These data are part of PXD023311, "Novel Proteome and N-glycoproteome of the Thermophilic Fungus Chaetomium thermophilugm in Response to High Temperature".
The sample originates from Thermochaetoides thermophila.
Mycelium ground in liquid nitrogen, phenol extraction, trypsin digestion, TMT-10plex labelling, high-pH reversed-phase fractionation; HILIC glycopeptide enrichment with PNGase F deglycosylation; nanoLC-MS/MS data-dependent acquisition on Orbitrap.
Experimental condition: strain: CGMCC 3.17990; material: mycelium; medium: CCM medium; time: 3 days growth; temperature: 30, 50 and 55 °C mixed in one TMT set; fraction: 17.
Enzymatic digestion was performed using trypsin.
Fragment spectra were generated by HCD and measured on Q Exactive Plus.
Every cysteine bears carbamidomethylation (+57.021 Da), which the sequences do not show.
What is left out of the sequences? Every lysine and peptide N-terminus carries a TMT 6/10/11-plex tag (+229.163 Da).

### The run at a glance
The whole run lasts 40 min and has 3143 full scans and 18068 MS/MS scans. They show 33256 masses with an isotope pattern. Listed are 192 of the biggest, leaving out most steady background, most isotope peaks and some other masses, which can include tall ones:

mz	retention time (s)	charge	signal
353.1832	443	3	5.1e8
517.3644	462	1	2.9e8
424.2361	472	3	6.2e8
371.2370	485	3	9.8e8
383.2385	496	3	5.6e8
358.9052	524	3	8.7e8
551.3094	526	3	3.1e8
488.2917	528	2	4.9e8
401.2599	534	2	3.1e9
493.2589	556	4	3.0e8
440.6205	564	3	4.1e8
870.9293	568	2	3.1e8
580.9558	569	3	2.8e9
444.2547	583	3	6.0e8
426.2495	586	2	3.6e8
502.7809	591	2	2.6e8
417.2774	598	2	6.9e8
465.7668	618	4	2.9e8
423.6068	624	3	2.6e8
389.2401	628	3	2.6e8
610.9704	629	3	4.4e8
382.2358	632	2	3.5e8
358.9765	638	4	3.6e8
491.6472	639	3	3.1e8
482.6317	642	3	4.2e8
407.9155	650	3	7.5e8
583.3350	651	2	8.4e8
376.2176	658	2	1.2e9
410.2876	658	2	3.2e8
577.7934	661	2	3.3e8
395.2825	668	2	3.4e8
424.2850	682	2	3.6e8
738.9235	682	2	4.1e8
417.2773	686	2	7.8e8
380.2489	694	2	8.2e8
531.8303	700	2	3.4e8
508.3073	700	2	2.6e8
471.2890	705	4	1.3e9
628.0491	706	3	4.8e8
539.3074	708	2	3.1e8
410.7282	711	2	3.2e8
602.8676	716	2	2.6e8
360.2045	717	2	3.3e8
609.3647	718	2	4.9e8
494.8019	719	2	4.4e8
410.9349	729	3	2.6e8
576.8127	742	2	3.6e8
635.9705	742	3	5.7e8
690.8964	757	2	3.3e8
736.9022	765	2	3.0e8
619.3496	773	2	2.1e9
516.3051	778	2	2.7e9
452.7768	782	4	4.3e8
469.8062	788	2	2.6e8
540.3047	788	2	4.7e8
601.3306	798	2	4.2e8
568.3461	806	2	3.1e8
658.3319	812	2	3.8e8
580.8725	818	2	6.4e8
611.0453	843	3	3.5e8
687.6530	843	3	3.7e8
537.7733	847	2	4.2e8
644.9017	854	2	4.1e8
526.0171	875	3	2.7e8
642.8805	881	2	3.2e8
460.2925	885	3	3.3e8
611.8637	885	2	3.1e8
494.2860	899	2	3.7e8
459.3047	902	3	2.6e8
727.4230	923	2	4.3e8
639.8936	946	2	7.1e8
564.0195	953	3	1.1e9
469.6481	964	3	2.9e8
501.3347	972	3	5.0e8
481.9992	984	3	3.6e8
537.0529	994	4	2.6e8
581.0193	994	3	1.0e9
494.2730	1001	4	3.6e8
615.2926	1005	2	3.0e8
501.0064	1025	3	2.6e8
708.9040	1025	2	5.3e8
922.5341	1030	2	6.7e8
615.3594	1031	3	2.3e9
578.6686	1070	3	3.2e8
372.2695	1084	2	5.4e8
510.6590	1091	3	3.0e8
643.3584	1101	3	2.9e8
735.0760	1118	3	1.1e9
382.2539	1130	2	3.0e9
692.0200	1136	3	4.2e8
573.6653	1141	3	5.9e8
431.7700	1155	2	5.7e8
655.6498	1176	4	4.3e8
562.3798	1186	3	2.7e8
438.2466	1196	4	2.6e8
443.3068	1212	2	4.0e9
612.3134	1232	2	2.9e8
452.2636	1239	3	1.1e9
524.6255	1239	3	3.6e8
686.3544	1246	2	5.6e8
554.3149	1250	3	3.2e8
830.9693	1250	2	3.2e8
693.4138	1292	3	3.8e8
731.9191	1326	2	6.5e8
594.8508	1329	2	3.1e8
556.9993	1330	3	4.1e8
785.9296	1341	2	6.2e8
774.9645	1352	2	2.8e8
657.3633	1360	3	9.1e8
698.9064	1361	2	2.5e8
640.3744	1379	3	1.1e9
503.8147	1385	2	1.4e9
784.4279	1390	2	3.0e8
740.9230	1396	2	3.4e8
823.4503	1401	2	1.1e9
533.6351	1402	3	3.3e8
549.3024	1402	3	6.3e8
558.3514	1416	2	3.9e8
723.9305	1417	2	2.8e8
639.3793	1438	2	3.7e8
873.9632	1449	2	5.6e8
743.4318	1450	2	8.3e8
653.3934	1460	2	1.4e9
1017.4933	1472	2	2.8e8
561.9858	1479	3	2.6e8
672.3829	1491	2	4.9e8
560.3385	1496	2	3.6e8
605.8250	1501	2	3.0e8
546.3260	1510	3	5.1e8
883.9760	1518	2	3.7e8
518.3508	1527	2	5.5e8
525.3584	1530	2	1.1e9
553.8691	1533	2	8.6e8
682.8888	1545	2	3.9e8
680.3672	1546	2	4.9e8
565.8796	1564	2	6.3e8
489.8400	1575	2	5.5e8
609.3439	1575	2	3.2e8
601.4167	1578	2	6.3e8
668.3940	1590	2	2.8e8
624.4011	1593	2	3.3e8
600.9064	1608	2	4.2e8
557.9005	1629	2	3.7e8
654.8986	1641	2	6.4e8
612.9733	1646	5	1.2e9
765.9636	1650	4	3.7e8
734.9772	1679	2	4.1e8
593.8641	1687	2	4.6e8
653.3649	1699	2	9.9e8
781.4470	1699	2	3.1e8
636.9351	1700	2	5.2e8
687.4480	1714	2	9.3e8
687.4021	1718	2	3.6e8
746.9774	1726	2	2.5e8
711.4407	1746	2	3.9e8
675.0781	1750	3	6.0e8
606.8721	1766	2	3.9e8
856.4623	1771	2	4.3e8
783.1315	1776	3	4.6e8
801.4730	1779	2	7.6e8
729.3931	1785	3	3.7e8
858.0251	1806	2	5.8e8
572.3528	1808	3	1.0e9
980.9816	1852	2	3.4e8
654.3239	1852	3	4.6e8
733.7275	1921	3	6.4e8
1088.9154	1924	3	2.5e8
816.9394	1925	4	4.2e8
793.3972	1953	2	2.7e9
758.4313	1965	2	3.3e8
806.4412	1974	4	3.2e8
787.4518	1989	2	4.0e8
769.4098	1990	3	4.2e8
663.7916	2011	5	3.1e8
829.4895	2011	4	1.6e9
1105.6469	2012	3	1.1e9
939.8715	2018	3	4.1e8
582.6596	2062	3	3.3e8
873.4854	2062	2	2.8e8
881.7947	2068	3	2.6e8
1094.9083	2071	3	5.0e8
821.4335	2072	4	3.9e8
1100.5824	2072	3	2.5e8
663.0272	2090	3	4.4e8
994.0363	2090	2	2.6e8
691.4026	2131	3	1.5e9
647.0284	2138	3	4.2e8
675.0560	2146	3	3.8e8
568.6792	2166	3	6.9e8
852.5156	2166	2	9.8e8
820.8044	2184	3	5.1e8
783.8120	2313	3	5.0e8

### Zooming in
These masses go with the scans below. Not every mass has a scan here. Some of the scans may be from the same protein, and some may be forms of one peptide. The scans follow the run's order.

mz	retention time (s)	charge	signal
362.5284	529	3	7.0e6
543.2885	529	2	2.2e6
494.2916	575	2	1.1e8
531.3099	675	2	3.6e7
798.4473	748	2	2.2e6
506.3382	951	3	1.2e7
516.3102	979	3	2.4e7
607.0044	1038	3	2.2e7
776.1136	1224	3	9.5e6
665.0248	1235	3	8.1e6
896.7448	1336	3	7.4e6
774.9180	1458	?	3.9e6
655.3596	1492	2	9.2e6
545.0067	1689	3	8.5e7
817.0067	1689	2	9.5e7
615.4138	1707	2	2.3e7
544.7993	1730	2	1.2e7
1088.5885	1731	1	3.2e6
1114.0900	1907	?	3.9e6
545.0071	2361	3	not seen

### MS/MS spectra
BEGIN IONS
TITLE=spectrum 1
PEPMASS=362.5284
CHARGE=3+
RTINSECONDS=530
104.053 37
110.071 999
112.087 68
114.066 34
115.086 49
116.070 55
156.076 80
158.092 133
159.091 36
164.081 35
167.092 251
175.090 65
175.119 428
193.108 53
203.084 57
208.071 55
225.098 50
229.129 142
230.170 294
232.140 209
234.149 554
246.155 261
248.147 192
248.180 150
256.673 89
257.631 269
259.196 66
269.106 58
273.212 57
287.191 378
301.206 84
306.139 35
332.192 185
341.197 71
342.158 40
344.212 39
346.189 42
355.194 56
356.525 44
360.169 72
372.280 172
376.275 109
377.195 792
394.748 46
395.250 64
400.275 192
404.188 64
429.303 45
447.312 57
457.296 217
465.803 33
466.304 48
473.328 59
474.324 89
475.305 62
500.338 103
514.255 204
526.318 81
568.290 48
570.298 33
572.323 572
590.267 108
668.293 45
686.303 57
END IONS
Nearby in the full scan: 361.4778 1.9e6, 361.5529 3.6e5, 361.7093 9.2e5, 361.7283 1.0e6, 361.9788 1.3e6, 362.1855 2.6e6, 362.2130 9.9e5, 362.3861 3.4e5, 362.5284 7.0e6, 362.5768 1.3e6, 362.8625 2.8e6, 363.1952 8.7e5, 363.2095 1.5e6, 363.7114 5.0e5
Top hit: GLGN(deam)HMAR (0.99)
Protein: Uncharacterized protein (CTHT_0044120, G0S908, Chaetomium thermophilum)
Annotation: 104.053 [imm M], 110.071 [imm H], 112.087 [imm R-NH3], 158.092 [y1-NH3+], 175.090 [internal MA-CO], 175.119 [y1+], 203.084 [internal MA], 229.129 [y2-NH3+], 230.170 [intact tag], 246.155 [y2+], 257.631 [y4++], 259.196 [a1+], 269.106 [internal HM], 287.191 [b1+], 346.189 [b5-H2O++], 355.194 [b5++], 356.525 [p-H2O+++], 360.169 [y3-NH3+], 372.280 [a2+], 377.195 [y3+], 400.275 [b2+], 429.303 [a3+], 457.296 [b3+], 514.255 [y4+], 572.323 [b4+], 686.303 [y6+]

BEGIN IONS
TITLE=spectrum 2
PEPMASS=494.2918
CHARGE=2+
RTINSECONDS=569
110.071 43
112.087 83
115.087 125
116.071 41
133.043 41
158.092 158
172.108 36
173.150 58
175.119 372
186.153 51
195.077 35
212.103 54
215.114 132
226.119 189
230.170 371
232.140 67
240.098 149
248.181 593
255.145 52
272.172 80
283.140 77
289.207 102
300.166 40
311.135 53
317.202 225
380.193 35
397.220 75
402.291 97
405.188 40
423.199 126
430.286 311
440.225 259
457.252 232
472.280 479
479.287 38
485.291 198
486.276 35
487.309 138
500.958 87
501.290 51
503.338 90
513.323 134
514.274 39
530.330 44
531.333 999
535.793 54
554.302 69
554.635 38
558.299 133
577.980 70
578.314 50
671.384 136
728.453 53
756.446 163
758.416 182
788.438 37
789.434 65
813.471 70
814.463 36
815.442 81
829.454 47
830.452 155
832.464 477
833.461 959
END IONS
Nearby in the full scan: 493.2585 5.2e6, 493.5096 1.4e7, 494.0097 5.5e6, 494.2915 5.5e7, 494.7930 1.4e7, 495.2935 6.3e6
Top hit: SLTPQGR (0.98)
Protein: Uncharacterized protein (CTHT_0044120, G0S908, Chaetomium thermophilum)
Annotation: 112.087 [imm R-NH3], 158.092 [y1-NH3+], 175.119 [y1+], 215.114 [y2-NH3+], 226.119 [internal PQ], 230.170 [intact tag], 232.140 [y2+], 283.140 [internal PQG], 289.207 [a1+], 317.202 [b1+], 402.291 [a2+], 430.286 [b2+], 440.225 [y4-NH3+], 457.252 [y4+], 485.291 [p-H2O++], 503.338 [a3+], 513.323 [b3-H2O+], 531.333 [b3+], 558.299 [y5+], 671.384 [y6+], 728.453 [a5+], 756.446 [b5+], 813.471 [b6+]

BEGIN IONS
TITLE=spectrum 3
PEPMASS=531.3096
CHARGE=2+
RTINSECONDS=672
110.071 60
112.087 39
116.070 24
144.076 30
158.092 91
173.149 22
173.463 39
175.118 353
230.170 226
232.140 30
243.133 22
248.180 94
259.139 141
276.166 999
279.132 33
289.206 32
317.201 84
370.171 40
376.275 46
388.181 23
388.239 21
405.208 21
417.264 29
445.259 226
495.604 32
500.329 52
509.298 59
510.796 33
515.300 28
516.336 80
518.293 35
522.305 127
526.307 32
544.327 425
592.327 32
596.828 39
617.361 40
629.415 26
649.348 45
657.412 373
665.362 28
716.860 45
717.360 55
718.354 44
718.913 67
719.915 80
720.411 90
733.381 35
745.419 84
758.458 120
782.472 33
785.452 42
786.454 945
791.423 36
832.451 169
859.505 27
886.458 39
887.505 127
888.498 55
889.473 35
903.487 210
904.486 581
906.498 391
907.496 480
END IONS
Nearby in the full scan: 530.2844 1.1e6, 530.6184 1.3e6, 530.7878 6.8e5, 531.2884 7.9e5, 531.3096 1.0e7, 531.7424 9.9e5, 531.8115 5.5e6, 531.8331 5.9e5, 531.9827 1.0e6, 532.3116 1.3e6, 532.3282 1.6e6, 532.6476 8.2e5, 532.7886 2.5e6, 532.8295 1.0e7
Top hit: SQVLETR (0.99)
Protein: Nucleoporin POM152 (POM152, G0SB44, Chaetomium thermophilum)
Annotation: 112.087 [imm R-NH3], 158.092 [y1-NH3+], 175.118 [y1+], 230.170 [intact tag], 243.133 [internal LE], 259.139 [y2-NH3+], 276.166 [y2+], 289.206 [a1+], 317.201 [b1+], 388.181 [y3-NH3+], 405.208 [y3+], 417.264 [a2+], 445.259 [b2+], 516.336 [a3+], 518.293 [y4+], 522.305 [p-H2O++], 544.327 [b3+], 617.361 [y5+], 629.415 [a4+], 657.412 [b4+], 745.419 [y6+], 758.458 [a5+], 786.454 [b5+], 859.505 [a6+], 887.505 [b6+]

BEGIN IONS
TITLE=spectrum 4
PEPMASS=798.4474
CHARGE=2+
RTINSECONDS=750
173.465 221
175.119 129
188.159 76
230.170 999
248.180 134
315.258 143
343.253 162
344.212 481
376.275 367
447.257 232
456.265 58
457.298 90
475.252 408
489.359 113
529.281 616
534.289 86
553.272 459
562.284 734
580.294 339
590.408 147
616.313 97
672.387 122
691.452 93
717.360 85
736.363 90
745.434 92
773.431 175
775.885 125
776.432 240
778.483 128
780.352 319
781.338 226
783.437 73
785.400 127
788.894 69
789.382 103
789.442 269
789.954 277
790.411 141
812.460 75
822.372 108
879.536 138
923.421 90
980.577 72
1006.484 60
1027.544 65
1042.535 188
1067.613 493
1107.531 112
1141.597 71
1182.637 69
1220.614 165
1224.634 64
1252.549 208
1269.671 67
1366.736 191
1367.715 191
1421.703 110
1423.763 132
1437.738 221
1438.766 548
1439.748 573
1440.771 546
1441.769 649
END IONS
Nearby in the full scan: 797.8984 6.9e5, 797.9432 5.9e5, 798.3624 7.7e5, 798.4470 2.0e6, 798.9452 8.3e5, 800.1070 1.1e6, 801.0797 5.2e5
Top hit: PSDSTTSTTIK (0.99)
Protein: Nucleoporin POM152 (POM152, G0SB44, Chaetomium thermophilum)
Annotation: 230.170 [intact tag], 376.275 [y1+], 489.359 [y2+], 529.281 [b3+], 590.408 [y3+], 616.313 [b4+], 691.452 [y4+], 717.360 [b5+], 778.483 [y5+], 789.442 [p-H2O++], 879.536 [y6+], 980.577 [y7+], 1006.484 [b8+], 1067.613 [y8+], 1107.531 [b9+], 1182.637 [y9+], 1220.614 [b10+], 1269.671 [y10+]

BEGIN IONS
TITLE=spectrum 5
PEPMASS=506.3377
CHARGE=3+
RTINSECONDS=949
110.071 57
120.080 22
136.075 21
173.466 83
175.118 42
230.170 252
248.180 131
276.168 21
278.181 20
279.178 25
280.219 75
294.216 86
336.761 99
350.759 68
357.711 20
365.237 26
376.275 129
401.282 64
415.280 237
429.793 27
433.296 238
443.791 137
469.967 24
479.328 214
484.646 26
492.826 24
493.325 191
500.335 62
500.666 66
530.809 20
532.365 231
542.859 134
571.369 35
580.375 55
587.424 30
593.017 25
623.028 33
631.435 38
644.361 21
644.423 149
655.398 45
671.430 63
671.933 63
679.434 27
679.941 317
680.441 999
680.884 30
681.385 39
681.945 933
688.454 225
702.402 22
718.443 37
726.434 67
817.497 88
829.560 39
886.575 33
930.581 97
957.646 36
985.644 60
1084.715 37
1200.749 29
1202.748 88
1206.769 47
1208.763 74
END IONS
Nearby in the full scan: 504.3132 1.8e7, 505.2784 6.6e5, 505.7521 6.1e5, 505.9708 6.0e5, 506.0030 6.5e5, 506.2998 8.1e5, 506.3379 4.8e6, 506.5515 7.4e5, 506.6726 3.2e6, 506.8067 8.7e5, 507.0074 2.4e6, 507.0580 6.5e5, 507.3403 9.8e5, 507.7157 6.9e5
Top hit: KIEGVVGK (0.99)
Protein: Nucleoporin POM152 (POM152, G0SB44, Chaetomium thermophilum)
Annotation: 230.170 [intact tag], 294.216 [b1++], 350.759 [b2++], 376.275 [y1+], 415.280 [b3++], 433.296 [y2+], 443.791 [b4++], 493.325 [b5++], 500.335 [p-H2O+++], 500.666 [p-NH3+++], 532.365 [y3+], 542.859 [b6++], 571.369 [b7++], 587.424 [b1+], 631.435 [y4+], 671.430 [y5-NH3+], 688.454 [y5+], 817.497 [y6+], 829.560 [b3+], 886.575 [b4+], 930.581 [y7+], 957.646 [a5+], 985.644 [b5+], 1084.715 [b6+]

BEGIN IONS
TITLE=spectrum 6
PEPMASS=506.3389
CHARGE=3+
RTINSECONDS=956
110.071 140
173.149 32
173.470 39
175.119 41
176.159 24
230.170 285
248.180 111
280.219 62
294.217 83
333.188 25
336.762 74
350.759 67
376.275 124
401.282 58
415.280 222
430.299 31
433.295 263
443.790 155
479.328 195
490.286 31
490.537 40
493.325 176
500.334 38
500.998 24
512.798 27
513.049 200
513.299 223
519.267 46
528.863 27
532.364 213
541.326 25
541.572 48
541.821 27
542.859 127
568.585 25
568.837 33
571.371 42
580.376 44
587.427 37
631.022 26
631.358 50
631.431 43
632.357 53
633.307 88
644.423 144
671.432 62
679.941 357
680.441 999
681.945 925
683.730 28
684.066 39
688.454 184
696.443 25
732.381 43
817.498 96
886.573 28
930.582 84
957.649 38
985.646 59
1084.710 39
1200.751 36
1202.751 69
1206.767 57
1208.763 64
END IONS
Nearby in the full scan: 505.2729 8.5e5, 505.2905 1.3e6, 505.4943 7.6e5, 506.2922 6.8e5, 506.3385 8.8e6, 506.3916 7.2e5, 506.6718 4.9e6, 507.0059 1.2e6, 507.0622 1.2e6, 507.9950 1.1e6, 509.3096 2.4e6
Same precursor as scan 5 and at about the same time. The peaks in common include that scan's b7++, y1+, y2+, y3+, y4+, y5+, y6+ and y7+.
Top hit: KIEGVVGK (0.99)
Protein: Nucleoporin POM152 (POM152, G0SB44, Chaetomium thermophilum)
Annotation: 230.170 [intact tag], 294.217 [b1++], 350.759 [b2++], 376.275 [y1+], 415.280 [b3++], 433.295 [y2+], 443.790 [b4++], 493.325 [b5++], 500.334 [p-H2O+++], 532.364 [y3+], 542.859 [b6++], 571.371 [b7++], 587.427 [b1+], 631.431 [y4+], 671.432 [y5-NH3+], 688.454 [y5+], 817.498 [y6+], 886.573 [b4+], 930.582 [y7+], 957.649 [a5+], 985.646 [b5+], 1084.710 [b6+]

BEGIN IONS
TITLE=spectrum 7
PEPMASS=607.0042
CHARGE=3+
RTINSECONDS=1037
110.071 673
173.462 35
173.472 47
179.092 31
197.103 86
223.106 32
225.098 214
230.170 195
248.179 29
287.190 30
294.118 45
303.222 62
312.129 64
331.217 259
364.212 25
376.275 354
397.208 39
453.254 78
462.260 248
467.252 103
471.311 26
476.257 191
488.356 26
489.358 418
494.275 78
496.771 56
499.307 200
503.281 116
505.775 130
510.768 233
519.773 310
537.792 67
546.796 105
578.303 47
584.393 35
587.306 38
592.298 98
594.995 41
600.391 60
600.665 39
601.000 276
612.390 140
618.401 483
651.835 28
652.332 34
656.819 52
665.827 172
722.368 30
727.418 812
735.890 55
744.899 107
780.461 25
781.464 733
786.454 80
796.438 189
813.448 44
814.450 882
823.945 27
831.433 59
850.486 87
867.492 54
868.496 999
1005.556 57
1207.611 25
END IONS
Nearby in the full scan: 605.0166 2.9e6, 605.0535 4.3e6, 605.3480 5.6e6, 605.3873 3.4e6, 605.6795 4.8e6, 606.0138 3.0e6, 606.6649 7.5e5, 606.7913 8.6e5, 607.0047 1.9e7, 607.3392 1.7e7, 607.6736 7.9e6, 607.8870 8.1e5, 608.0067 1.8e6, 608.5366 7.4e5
Top hit: TPAIDSHSYELK (0.99)
Protein: Nucleoporin POM152 (POM152, G0SB44, Chaetomium thermophilum)
Annotation: 110.071 [imm H], 197.103 [internal SH-CO], 225.098 [internal SH], 230.170 [intact tag], 294.118 [internal SHS-H2O], 303.222 [a1+], 312.129 [internal SHS], 331.217 [b1+], 376.275 [y1+], 397.208 [internal PAID], 467.252 [b7-H2O++], 471.311 [a3+], 476.257 [b7++], 489.358 [y2+], 494.275 [y6-H2O++], 499.307 [b3+], 503.281 [y6++], 510.768 [b8-H2O++], 519.773 [b8++], 537.792 [y7-H2O++], 546.796 [y7++], 584.393 [a4+], 592.298 [b9-H2O++], 600.391 [y3-H2O+], 601.000 [p-H2O+++], 612.390 [b4+], 618.401 [y3+], 656.819 [b10-H2O++], 665.827 [b10++], 722.368 [b11++], 727.418 [b5+], 735.890 [y11-H2O++], 744.899 [y11++], 781.464 [y4+], 786.454 [a6+], 796.438 [b6-H2O+], 814.450 [b6+], 850.486 [y5-H2O+], 868.496 [y5+], 1005.556 [y6+], 1207.611 [y8+]

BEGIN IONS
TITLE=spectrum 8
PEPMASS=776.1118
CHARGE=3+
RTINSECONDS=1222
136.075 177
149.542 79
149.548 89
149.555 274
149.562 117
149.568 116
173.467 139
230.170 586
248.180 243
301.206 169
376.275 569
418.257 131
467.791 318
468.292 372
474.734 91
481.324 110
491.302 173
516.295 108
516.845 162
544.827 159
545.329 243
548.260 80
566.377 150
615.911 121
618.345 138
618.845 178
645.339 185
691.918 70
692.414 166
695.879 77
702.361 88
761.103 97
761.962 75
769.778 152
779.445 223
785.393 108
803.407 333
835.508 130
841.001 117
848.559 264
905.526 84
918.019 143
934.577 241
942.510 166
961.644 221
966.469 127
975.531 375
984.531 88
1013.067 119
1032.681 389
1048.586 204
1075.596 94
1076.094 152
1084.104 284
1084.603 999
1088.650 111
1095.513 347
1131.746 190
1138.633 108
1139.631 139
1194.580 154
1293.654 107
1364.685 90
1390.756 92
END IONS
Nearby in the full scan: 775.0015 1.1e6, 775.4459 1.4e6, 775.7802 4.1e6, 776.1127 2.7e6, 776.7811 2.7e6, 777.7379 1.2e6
Top hit: ASQEGTYEVVAIKDK isolated at M+1 (0.99)
Protein: Nucleoporin POM152 (POM152, G0SB44, Chaetomium thermophilum)
Annotation: 136.075 [imm Y], 230.170 [intact tag], 301.206 [b1+], 376.275 [y1+], 481.324 [y4++], 491.302 [y2+], 516.295 [b3+], 516.845 [y5++], 566.377 [y6++], 615.911 [y7++], 645.339 [b4+], 702.361 [b5+], 761.962 [y9++], 769.778 [p-H2O+++], 785.393 [b6-H2O+], 803.407 [b6+], 841.001 [y11++], 848.559 [y3+], 905.526 [y12++], 918.019 [b13++], 961.644 [y4+], 966.469 [b7+], 975.531 [b14++], 1013.067 [y14++], 1032.681 [y5+], 1095.513 [b8+], 1131.746 [y6+], 1194.580 [b9+], 1293.654 [b10+], 1364.685 [b11+]

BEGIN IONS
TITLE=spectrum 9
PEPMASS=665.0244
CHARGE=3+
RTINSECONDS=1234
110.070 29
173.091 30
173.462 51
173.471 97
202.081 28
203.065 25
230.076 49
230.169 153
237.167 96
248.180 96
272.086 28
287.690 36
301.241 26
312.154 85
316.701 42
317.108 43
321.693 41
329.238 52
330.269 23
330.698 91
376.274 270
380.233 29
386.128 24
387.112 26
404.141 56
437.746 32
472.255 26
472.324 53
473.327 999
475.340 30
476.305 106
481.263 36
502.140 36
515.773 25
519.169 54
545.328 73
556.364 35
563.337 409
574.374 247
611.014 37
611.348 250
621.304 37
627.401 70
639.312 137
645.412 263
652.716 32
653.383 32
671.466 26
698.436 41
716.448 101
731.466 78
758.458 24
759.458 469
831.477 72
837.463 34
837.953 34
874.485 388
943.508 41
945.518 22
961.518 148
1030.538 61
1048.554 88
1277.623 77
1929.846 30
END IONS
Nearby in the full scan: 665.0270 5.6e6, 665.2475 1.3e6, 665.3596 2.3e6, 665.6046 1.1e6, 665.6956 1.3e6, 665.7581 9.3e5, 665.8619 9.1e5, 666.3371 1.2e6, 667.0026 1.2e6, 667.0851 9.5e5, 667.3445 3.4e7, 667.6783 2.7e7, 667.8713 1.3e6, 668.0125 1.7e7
Top hit: VFSPVDSSNDAATPK (0.99)
Protein: Uncharacterized protein (CTHT_0012200, G0S135, Chaetomium thermophilum)
Annotation: 173.091 [internal AT], 202.081 [internal SN], 203.065 [internal DS], 230.076 [internal ND], 230.169 [intact tag], 237.167 [y2++], 287.690 [y3++], 301.241 [a1+], 312.154 [internal PVD], 317.108 [internal SND], 329.238 [b1+], 376.274 [y1+], 404.141 [internal DSSN], 473.327 [y2+], 476.305 [b2+], 545.328 [b3-H2O+], 556.364 [y3-H2O+], 563.337 [b3+], 574.374 [y3+], 627.401 [y4-H2O+], 645.412 [y4+], 698.436 [y5-H2O+], 716.448 [y5+], 731.466 [a5+], 759.458 [b5+], 831.477 [y6+], 874.485 [b6+], 943.508 [b7-H2O+], 945.518 [y7+], 961.518 [b7+], 1030.538 [b8-H2O+], 1048.554 [b8+], 1277.623 [b10+]

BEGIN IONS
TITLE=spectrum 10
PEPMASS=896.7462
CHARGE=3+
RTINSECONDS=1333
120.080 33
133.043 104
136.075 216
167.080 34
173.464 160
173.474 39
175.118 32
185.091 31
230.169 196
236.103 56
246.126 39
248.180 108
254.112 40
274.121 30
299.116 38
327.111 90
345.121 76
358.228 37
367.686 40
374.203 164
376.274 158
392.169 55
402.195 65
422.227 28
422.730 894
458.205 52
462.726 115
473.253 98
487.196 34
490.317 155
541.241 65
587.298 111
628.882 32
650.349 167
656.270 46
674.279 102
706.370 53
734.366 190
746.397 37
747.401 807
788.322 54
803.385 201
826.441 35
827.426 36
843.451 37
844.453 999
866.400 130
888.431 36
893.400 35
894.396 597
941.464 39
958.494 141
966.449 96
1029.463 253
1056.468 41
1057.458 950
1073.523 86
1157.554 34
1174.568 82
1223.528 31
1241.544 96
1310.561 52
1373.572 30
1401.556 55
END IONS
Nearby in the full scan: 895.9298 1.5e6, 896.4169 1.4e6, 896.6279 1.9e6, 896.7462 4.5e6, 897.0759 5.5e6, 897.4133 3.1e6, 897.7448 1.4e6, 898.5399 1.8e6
Top hit: QDNFCYPSCLTDNPPCNK (0.99)
Protein: Replication protein A subunit (CTHT_0051760, G0SDH1, Chaetomium thermophilum)
Annotation: 120.080 [imm F], 133.043 [imm C(cam)], 136.075 [imm Y], 167.080 [internal PS-H2O], 185.091 [internal PS], 230.169 [intact tag], 246.126 [internal CL-CO], 274.121 [internal CL], 327.111 [internal PSC-H2O], 345.121 [internal PSC], 358.228 [b1+], 374.203 [y4++], 376.274 [y1+], 422.730 [y5++], 458.205 [internal PSCL], 473.253 [b2+], 490.317 [y2+], 587.298 [b3+], 650.349 [y3+], 674.279 [internal PSCLTD], 706.370 [a4+], 734.366 [b4+], 747.401 [y4+], 827.426 [y5-NH3+], 844.453 [y5+], 866.400 [a5+], 894.396 [b5+], 941.464 [y6-NH3+], 958.494 [y6+], 1029.463 [a6+], 1057.458 [b6+], 1073.523 [y7+], 1174.568 [y8+], 1223.528 [b8-H2O+], 1241.544 [b8+]

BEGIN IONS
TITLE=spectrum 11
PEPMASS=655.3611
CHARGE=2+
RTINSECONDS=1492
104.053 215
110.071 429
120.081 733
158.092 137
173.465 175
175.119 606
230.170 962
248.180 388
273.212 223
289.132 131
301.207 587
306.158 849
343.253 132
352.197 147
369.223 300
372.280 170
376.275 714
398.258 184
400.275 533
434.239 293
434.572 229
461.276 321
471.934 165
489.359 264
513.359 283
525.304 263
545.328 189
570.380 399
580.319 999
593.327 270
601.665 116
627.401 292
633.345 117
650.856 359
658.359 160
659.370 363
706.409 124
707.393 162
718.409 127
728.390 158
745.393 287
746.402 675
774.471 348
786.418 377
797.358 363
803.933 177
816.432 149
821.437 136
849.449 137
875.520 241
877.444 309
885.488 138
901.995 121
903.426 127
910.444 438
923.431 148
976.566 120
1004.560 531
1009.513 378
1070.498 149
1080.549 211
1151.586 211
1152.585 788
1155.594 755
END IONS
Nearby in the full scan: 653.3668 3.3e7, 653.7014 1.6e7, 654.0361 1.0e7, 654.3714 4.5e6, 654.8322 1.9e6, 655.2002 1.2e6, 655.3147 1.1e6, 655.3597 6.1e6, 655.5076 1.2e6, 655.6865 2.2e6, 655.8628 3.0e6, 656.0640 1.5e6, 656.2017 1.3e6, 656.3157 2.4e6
Top hit: AVLGGFTEMR (0.99)
Protein: Mediator of RNA polymerase II transcription subunit 18 (MED18, G0RYQ4, Chaetomium thermophilum)
Annotation: 104.053 [imm M], 120.081 [imm F], 158.092 [y1-NH3+], 175.119 [y1+], 230.170 [intact tag], 273.212 [a1+], 289.132 [y2-NH3+], 301.207 [b1+], 306.158 [y2+], 372.280 [a2+], 400.275 [b2+], 513.359 [b3+], 570.380 [b4+], 627.401 [b5+], 774.471 [b6+], 797.358 [y7+], 875.520 [b7+], 910.444 [y8+], 976.566 [a8+], 1004.560 [b8+], 1009.513 [y9+]

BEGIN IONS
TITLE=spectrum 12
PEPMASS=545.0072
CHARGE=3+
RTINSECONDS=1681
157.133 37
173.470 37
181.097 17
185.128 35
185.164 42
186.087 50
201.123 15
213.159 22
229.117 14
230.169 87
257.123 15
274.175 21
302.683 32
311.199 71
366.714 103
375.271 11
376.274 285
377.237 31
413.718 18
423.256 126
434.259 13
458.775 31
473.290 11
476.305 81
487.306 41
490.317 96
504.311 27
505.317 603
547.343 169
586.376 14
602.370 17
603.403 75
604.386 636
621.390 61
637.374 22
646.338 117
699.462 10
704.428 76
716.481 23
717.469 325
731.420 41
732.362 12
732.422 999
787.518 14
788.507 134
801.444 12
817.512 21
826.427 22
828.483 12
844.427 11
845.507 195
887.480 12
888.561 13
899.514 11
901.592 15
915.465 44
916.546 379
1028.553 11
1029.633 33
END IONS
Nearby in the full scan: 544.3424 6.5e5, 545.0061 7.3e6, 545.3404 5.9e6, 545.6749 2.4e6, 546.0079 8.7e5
Top hit: FVAGQLAIVEK (0.99)
Protein: Probable beta-glucosidase btgE (CTHT_0059730, G0SEU4, Chaetomium thermophilum)
Annotation: 157.133 [internal LA-CO], 185.128 [internal LA], 185.164 [internal IV-CO], 186.087 [internal GQ], 201.123 [internal VE-CO], 213.159 [internal IV], 229.117 [internal VE], 230.169 [intact tag], 257.123 [internal AGQ], 376.274 [y1+], 377.237 [b1+], 476.305 [b2+], 487.306 [y2-H2O+], 505.317 [y2+], 547.343 [b3+], 586.376 [y3-H2O+], 604.386 [y3+], 699.462 [y4-H2O+], 704.428 [a5+], 717.469 [y4+], 732.422 [b5+], 788.507 [y5+], 817.512 [a6+], 828.483 [b6-NH3+], 845.507 [b6+], 899.514 [b7-NH3+], 901.592 [y6+], 916.546 [b7+], 1029.633 [b8+]

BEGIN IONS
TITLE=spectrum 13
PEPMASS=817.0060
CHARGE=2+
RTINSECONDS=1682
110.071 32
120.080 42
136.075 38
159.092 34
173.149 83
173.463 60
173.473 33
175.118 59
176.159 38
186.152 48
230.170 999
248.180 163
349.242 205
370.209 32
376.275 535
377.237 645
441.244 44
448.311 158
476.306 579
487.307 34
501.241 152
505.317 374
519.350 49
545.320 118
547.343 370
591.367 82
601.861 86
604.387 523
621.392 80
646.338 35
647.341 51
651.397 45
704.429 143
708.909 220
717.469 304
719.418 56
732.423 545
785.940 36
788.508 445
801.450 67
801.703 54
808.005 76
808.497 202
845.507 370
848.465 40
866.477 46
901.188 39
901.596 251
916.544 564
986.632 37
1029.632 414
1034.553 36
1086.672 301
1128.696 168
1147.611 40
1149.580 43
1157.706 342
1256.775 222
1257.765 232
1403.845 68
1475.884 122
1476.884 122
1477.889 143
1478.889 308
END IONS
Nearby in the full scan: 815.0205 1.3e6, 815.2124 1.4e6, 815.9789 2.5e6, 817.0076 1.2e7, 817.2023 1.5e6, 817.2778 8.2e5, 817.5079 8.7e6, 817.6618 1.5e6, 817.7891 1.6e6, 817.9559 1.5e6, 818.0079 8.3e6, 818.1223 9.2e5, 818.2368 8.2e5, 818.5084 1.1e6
The same neutral mass as scan 12, in a different charge state and at about the same time. Recurring here: that scan's b7+, b8+, y1+, y2+, y3+, y4+, y5+ and y6+.
Top hit: FVAGQLAIVEK (0.99)
Protein: Probable beta-glucosidase btgE (CTHT_0059730, G0SEU4, Chaetomium thermophilum)
Annotation: 120.080 [imm F], 230.170 [intact tag], 349.242 [a1+], 370.209 [internal AGQL], 376.275 [y1+], 377.237 [b1+], 448.311 [a2+], 476.306 [b2+], 487.307 [y2-H2O+], 505.317 [y2+], 519.350 [a3+], 547.343 [b3+], 604.387 [y3+], 704.429 [a5+], 717.469 [y4+], 732.423 [b5+], 788.508 [y5+], 808.005 [p-H2O++], 808.497 [p-NH3++], 845.507 [b6+], 901.596 [y6+], 916.544 [b7+], 1029.632 [b8+], 1086.672 [y8+], 1128.696 [b9+], 1157.706 [y9+], 1256.775 [y10+]

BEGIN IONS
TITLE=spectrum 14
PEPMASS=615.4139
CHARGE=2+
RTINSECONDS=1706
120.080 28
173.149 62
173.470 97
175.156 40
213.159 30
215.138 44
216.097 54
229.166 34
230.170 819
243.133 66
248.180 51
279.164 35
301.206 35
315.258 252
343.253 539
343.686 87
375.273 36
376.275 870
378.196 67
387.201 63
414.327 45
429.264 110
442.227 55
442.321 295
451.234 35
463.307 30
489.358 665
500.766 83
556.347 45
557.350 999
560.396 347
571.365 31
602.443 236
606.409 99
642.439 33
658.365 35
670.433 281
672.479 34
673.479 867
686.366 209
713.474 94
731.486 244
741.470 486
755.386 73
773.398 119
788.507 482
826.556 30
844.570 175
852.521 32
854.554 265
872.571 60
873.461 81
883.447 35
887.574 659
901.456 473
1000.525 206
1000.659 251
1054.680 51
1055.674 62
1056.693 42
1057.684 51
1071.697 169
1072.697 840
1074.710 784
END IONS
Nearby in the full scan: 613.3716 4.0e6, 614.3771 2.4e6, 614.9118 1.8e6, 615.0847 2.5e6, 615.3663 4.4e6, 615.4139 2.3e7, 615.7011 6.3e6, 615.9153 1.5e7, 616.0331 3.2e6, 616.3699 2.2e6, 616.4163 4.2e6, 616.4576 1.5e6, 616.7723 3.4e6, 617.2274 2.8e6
Top hit: LVDLALK (0.99)
Protein: 26S proteasome regulatory subunit rpn9-like protein (CTHT_0048730, G0SB34, Chaetomium thermophilum)
Annotation: 230.170 [intact tag], 315.258 [a1+], 343.253 [b1+], 376.275 [y1+], 414.327 [a2+], 442.321 [b2+], 489.358 [y2+], 557.350 [b3+], 560.396 [y3+], 606.409 [p-H2O++], 642.439 [a4+], 670.433 [b4+], 673.479 [y4+], 713.474 [a5+], 741.470 [b5+], 788.507 [y5+], 826.556 [a6+], 854.554 [b6+], 887.574 [y6+]
Probable co-eluting peptide: AQQESQVLELIK, 3+, precursor 615.37. Ions: 429.264 [b2+], 602.443 [y3+], 686.366 [b4+], 731.486 [y4+], 773.398 [b5+], 844.570 [y5+], 901.456 [b6+], 1000.525 [b7+], 1071.697 [y7+]

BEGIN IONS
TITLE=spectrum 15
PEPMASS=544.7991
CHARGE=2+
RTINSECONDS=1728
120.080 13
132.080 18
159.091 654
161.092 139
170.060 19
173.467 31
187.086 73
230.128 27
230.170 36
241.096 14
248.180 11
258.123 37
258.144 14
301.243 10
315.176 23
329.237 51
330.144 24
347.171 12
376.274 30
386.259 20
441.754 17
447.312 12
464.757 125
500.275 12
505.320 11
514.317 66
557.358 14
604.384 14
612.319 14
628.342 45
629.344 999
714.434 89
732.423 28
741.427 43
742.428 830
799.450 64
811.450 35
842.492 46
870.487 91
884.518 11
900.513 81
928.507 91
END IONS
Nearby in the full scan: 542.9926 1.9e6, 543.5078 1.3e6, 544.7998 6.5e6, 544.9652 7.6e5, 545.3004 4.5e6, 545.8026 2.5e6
Top hit: VGQDLWAA (0.99)
Protein: 26S proteasome regulatory subunit rpn9-like protein (CTHT_0048730, G0SB34, Chaetomium thermophilum)
Annotation: 159.091 [imm W], 161.092 [y2+], 230.128 [internal WA-CO], 230.170 [intact tag], 258.123 [internal WA], 301.243 [a1+], 329.237 [b1+], 347.171 [y3+], 386.259 [b2+], 514.317 [b3+], 612.319 [b4-NH3+], 629.344 [b4+], 714.434 [a5+], 742.428 [b5+], 900.513 [a6+], 928.507 [b6+]

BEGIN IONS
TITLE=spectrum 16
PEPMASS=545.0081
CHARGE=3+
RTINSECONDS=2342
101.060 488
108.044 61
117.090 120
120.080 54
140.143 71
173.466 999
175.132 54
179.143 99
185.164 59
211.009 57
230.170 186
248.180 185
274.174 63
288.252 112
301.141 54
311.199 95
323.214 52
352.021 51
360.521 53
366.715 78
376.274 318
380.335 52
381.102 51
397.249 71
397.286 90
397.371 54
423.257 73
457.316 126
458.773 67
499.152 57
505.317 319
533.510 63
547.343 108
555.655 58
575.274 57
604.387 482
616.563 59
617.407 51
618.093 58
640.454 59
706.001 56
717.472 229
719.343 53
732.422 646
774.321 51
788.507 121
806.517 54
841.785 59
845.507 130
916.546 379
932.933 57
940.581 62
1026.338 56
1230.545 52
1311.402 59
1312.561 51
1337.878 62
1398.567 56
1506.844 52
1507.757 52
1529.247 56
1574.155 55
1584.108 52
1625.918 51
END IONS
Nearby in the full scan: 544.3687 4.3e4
The same precursor as scan 12, but 11 min later. Recurring here: scan 12's b5+, b6+, b7+, y1+, y2+, y3+, y4+ and y5+.
Top hit: FVAGQLAIVEK (0.99)
Protein: Probable beta-glucosidase btgE (CTHT_0059730, G0SEU4, Chaetomium thermophilum)
Annotation: 120.080 [imm F], 230.170 [intact tag], 376.274 [y1+], 505.317 [y2+], 547.343 [b3+], 604.387 [y3+], 717.472 [y4+], 732.422 [b5+], 788.507 [y5+], 845.507 [b6+], 916.546 [b7+]

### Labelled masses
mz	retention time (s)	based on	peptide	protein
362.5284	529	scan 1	GLGN(deam)HMAR	Uncharacterized protein (G0S908)
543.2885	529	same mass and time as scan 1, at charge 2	GLGN(deam)HMAR	Uncharacterized protein (G0S908)
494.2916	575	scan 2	SLTPQGR	Uncharacterized protein (G0S908)
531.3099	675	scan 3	SQVLETR	POM152
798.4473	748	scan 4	PSDSTTSTTIK	POM152
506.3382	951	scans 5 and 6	KIEGVVGK	POM152
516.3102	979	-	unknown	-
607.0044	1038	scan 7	TPAIDSHSYELK	POM152
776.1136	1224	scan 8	ASQEGTYEVVAIKDK isolated at M+1	POM152
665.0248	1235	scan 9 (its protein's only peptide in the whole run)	VFSPVDSSNDAATPK	Uncharacterized protein (G0S135) (rests on one peptide)
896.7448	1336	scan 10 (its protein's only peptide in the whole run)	QDNFCYPSCLTDNPPCNK	Replication protein A subunit (G0SDH1) (rests on one peptide)
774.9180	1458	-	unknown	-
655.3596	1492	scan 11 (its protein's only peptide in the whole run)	AVLGGFTEMR	MED18 (rests on one peptide)
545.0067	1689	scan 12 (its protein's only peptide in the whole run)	FVAGQLAIVEK	Probable beta-glucosidase btgE (G0SEU4) (rests on one peptide)
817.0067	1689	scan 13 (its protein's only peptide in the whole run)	FVAGQLAIVEK	Probable beta-glucosidase btgE (G0SEU4) (rests on one peptide)
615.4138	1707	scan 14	LVDLALK	26S proteasome regulatory subunit rpn9-like protein (G0SB34)
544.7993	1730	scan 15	VGQDLWAA	26S proteasome regulatory subunit rpn9-like protein (G0SB34)
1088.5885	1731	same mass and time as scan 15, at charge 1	VGQDLWAA	26S proteasome regulatory subunit rpn9-like protein (G0SB34)
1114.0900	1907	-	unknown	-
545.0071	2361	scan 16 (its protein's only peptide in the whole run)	FVAGQLAIVEK	Probable beta-glucosidase btgE (G0SEU4) (rests on one peptide)

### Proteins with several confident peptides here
- Scans 1 and 2: 2 peptides of Uncharacterized protein (CTHT_0044120, G0S908, Chaetomium thermophilum). These scans cover residues 96-103 and 292-298 of its 334 residues.
- Scans 3, 4, 5, 6, 7 and 8: 5 peptides of Nucleoporin POM152 (POM152, G0SB44, Chaetomium thermophilum). These scans cover residues 24-34, 921-928, 1025-1036, 1211-1217 and 1230-1244 of its 1270 residues.
- Scans 14 and 15: 2 peptides of 26S proteasome regulatory subunit rpn9-like protein (CTHT_0048730, G0SB34, Chaetomium thermophilum). These scans cover residues 77-83 and 373-380 of its 380 residues.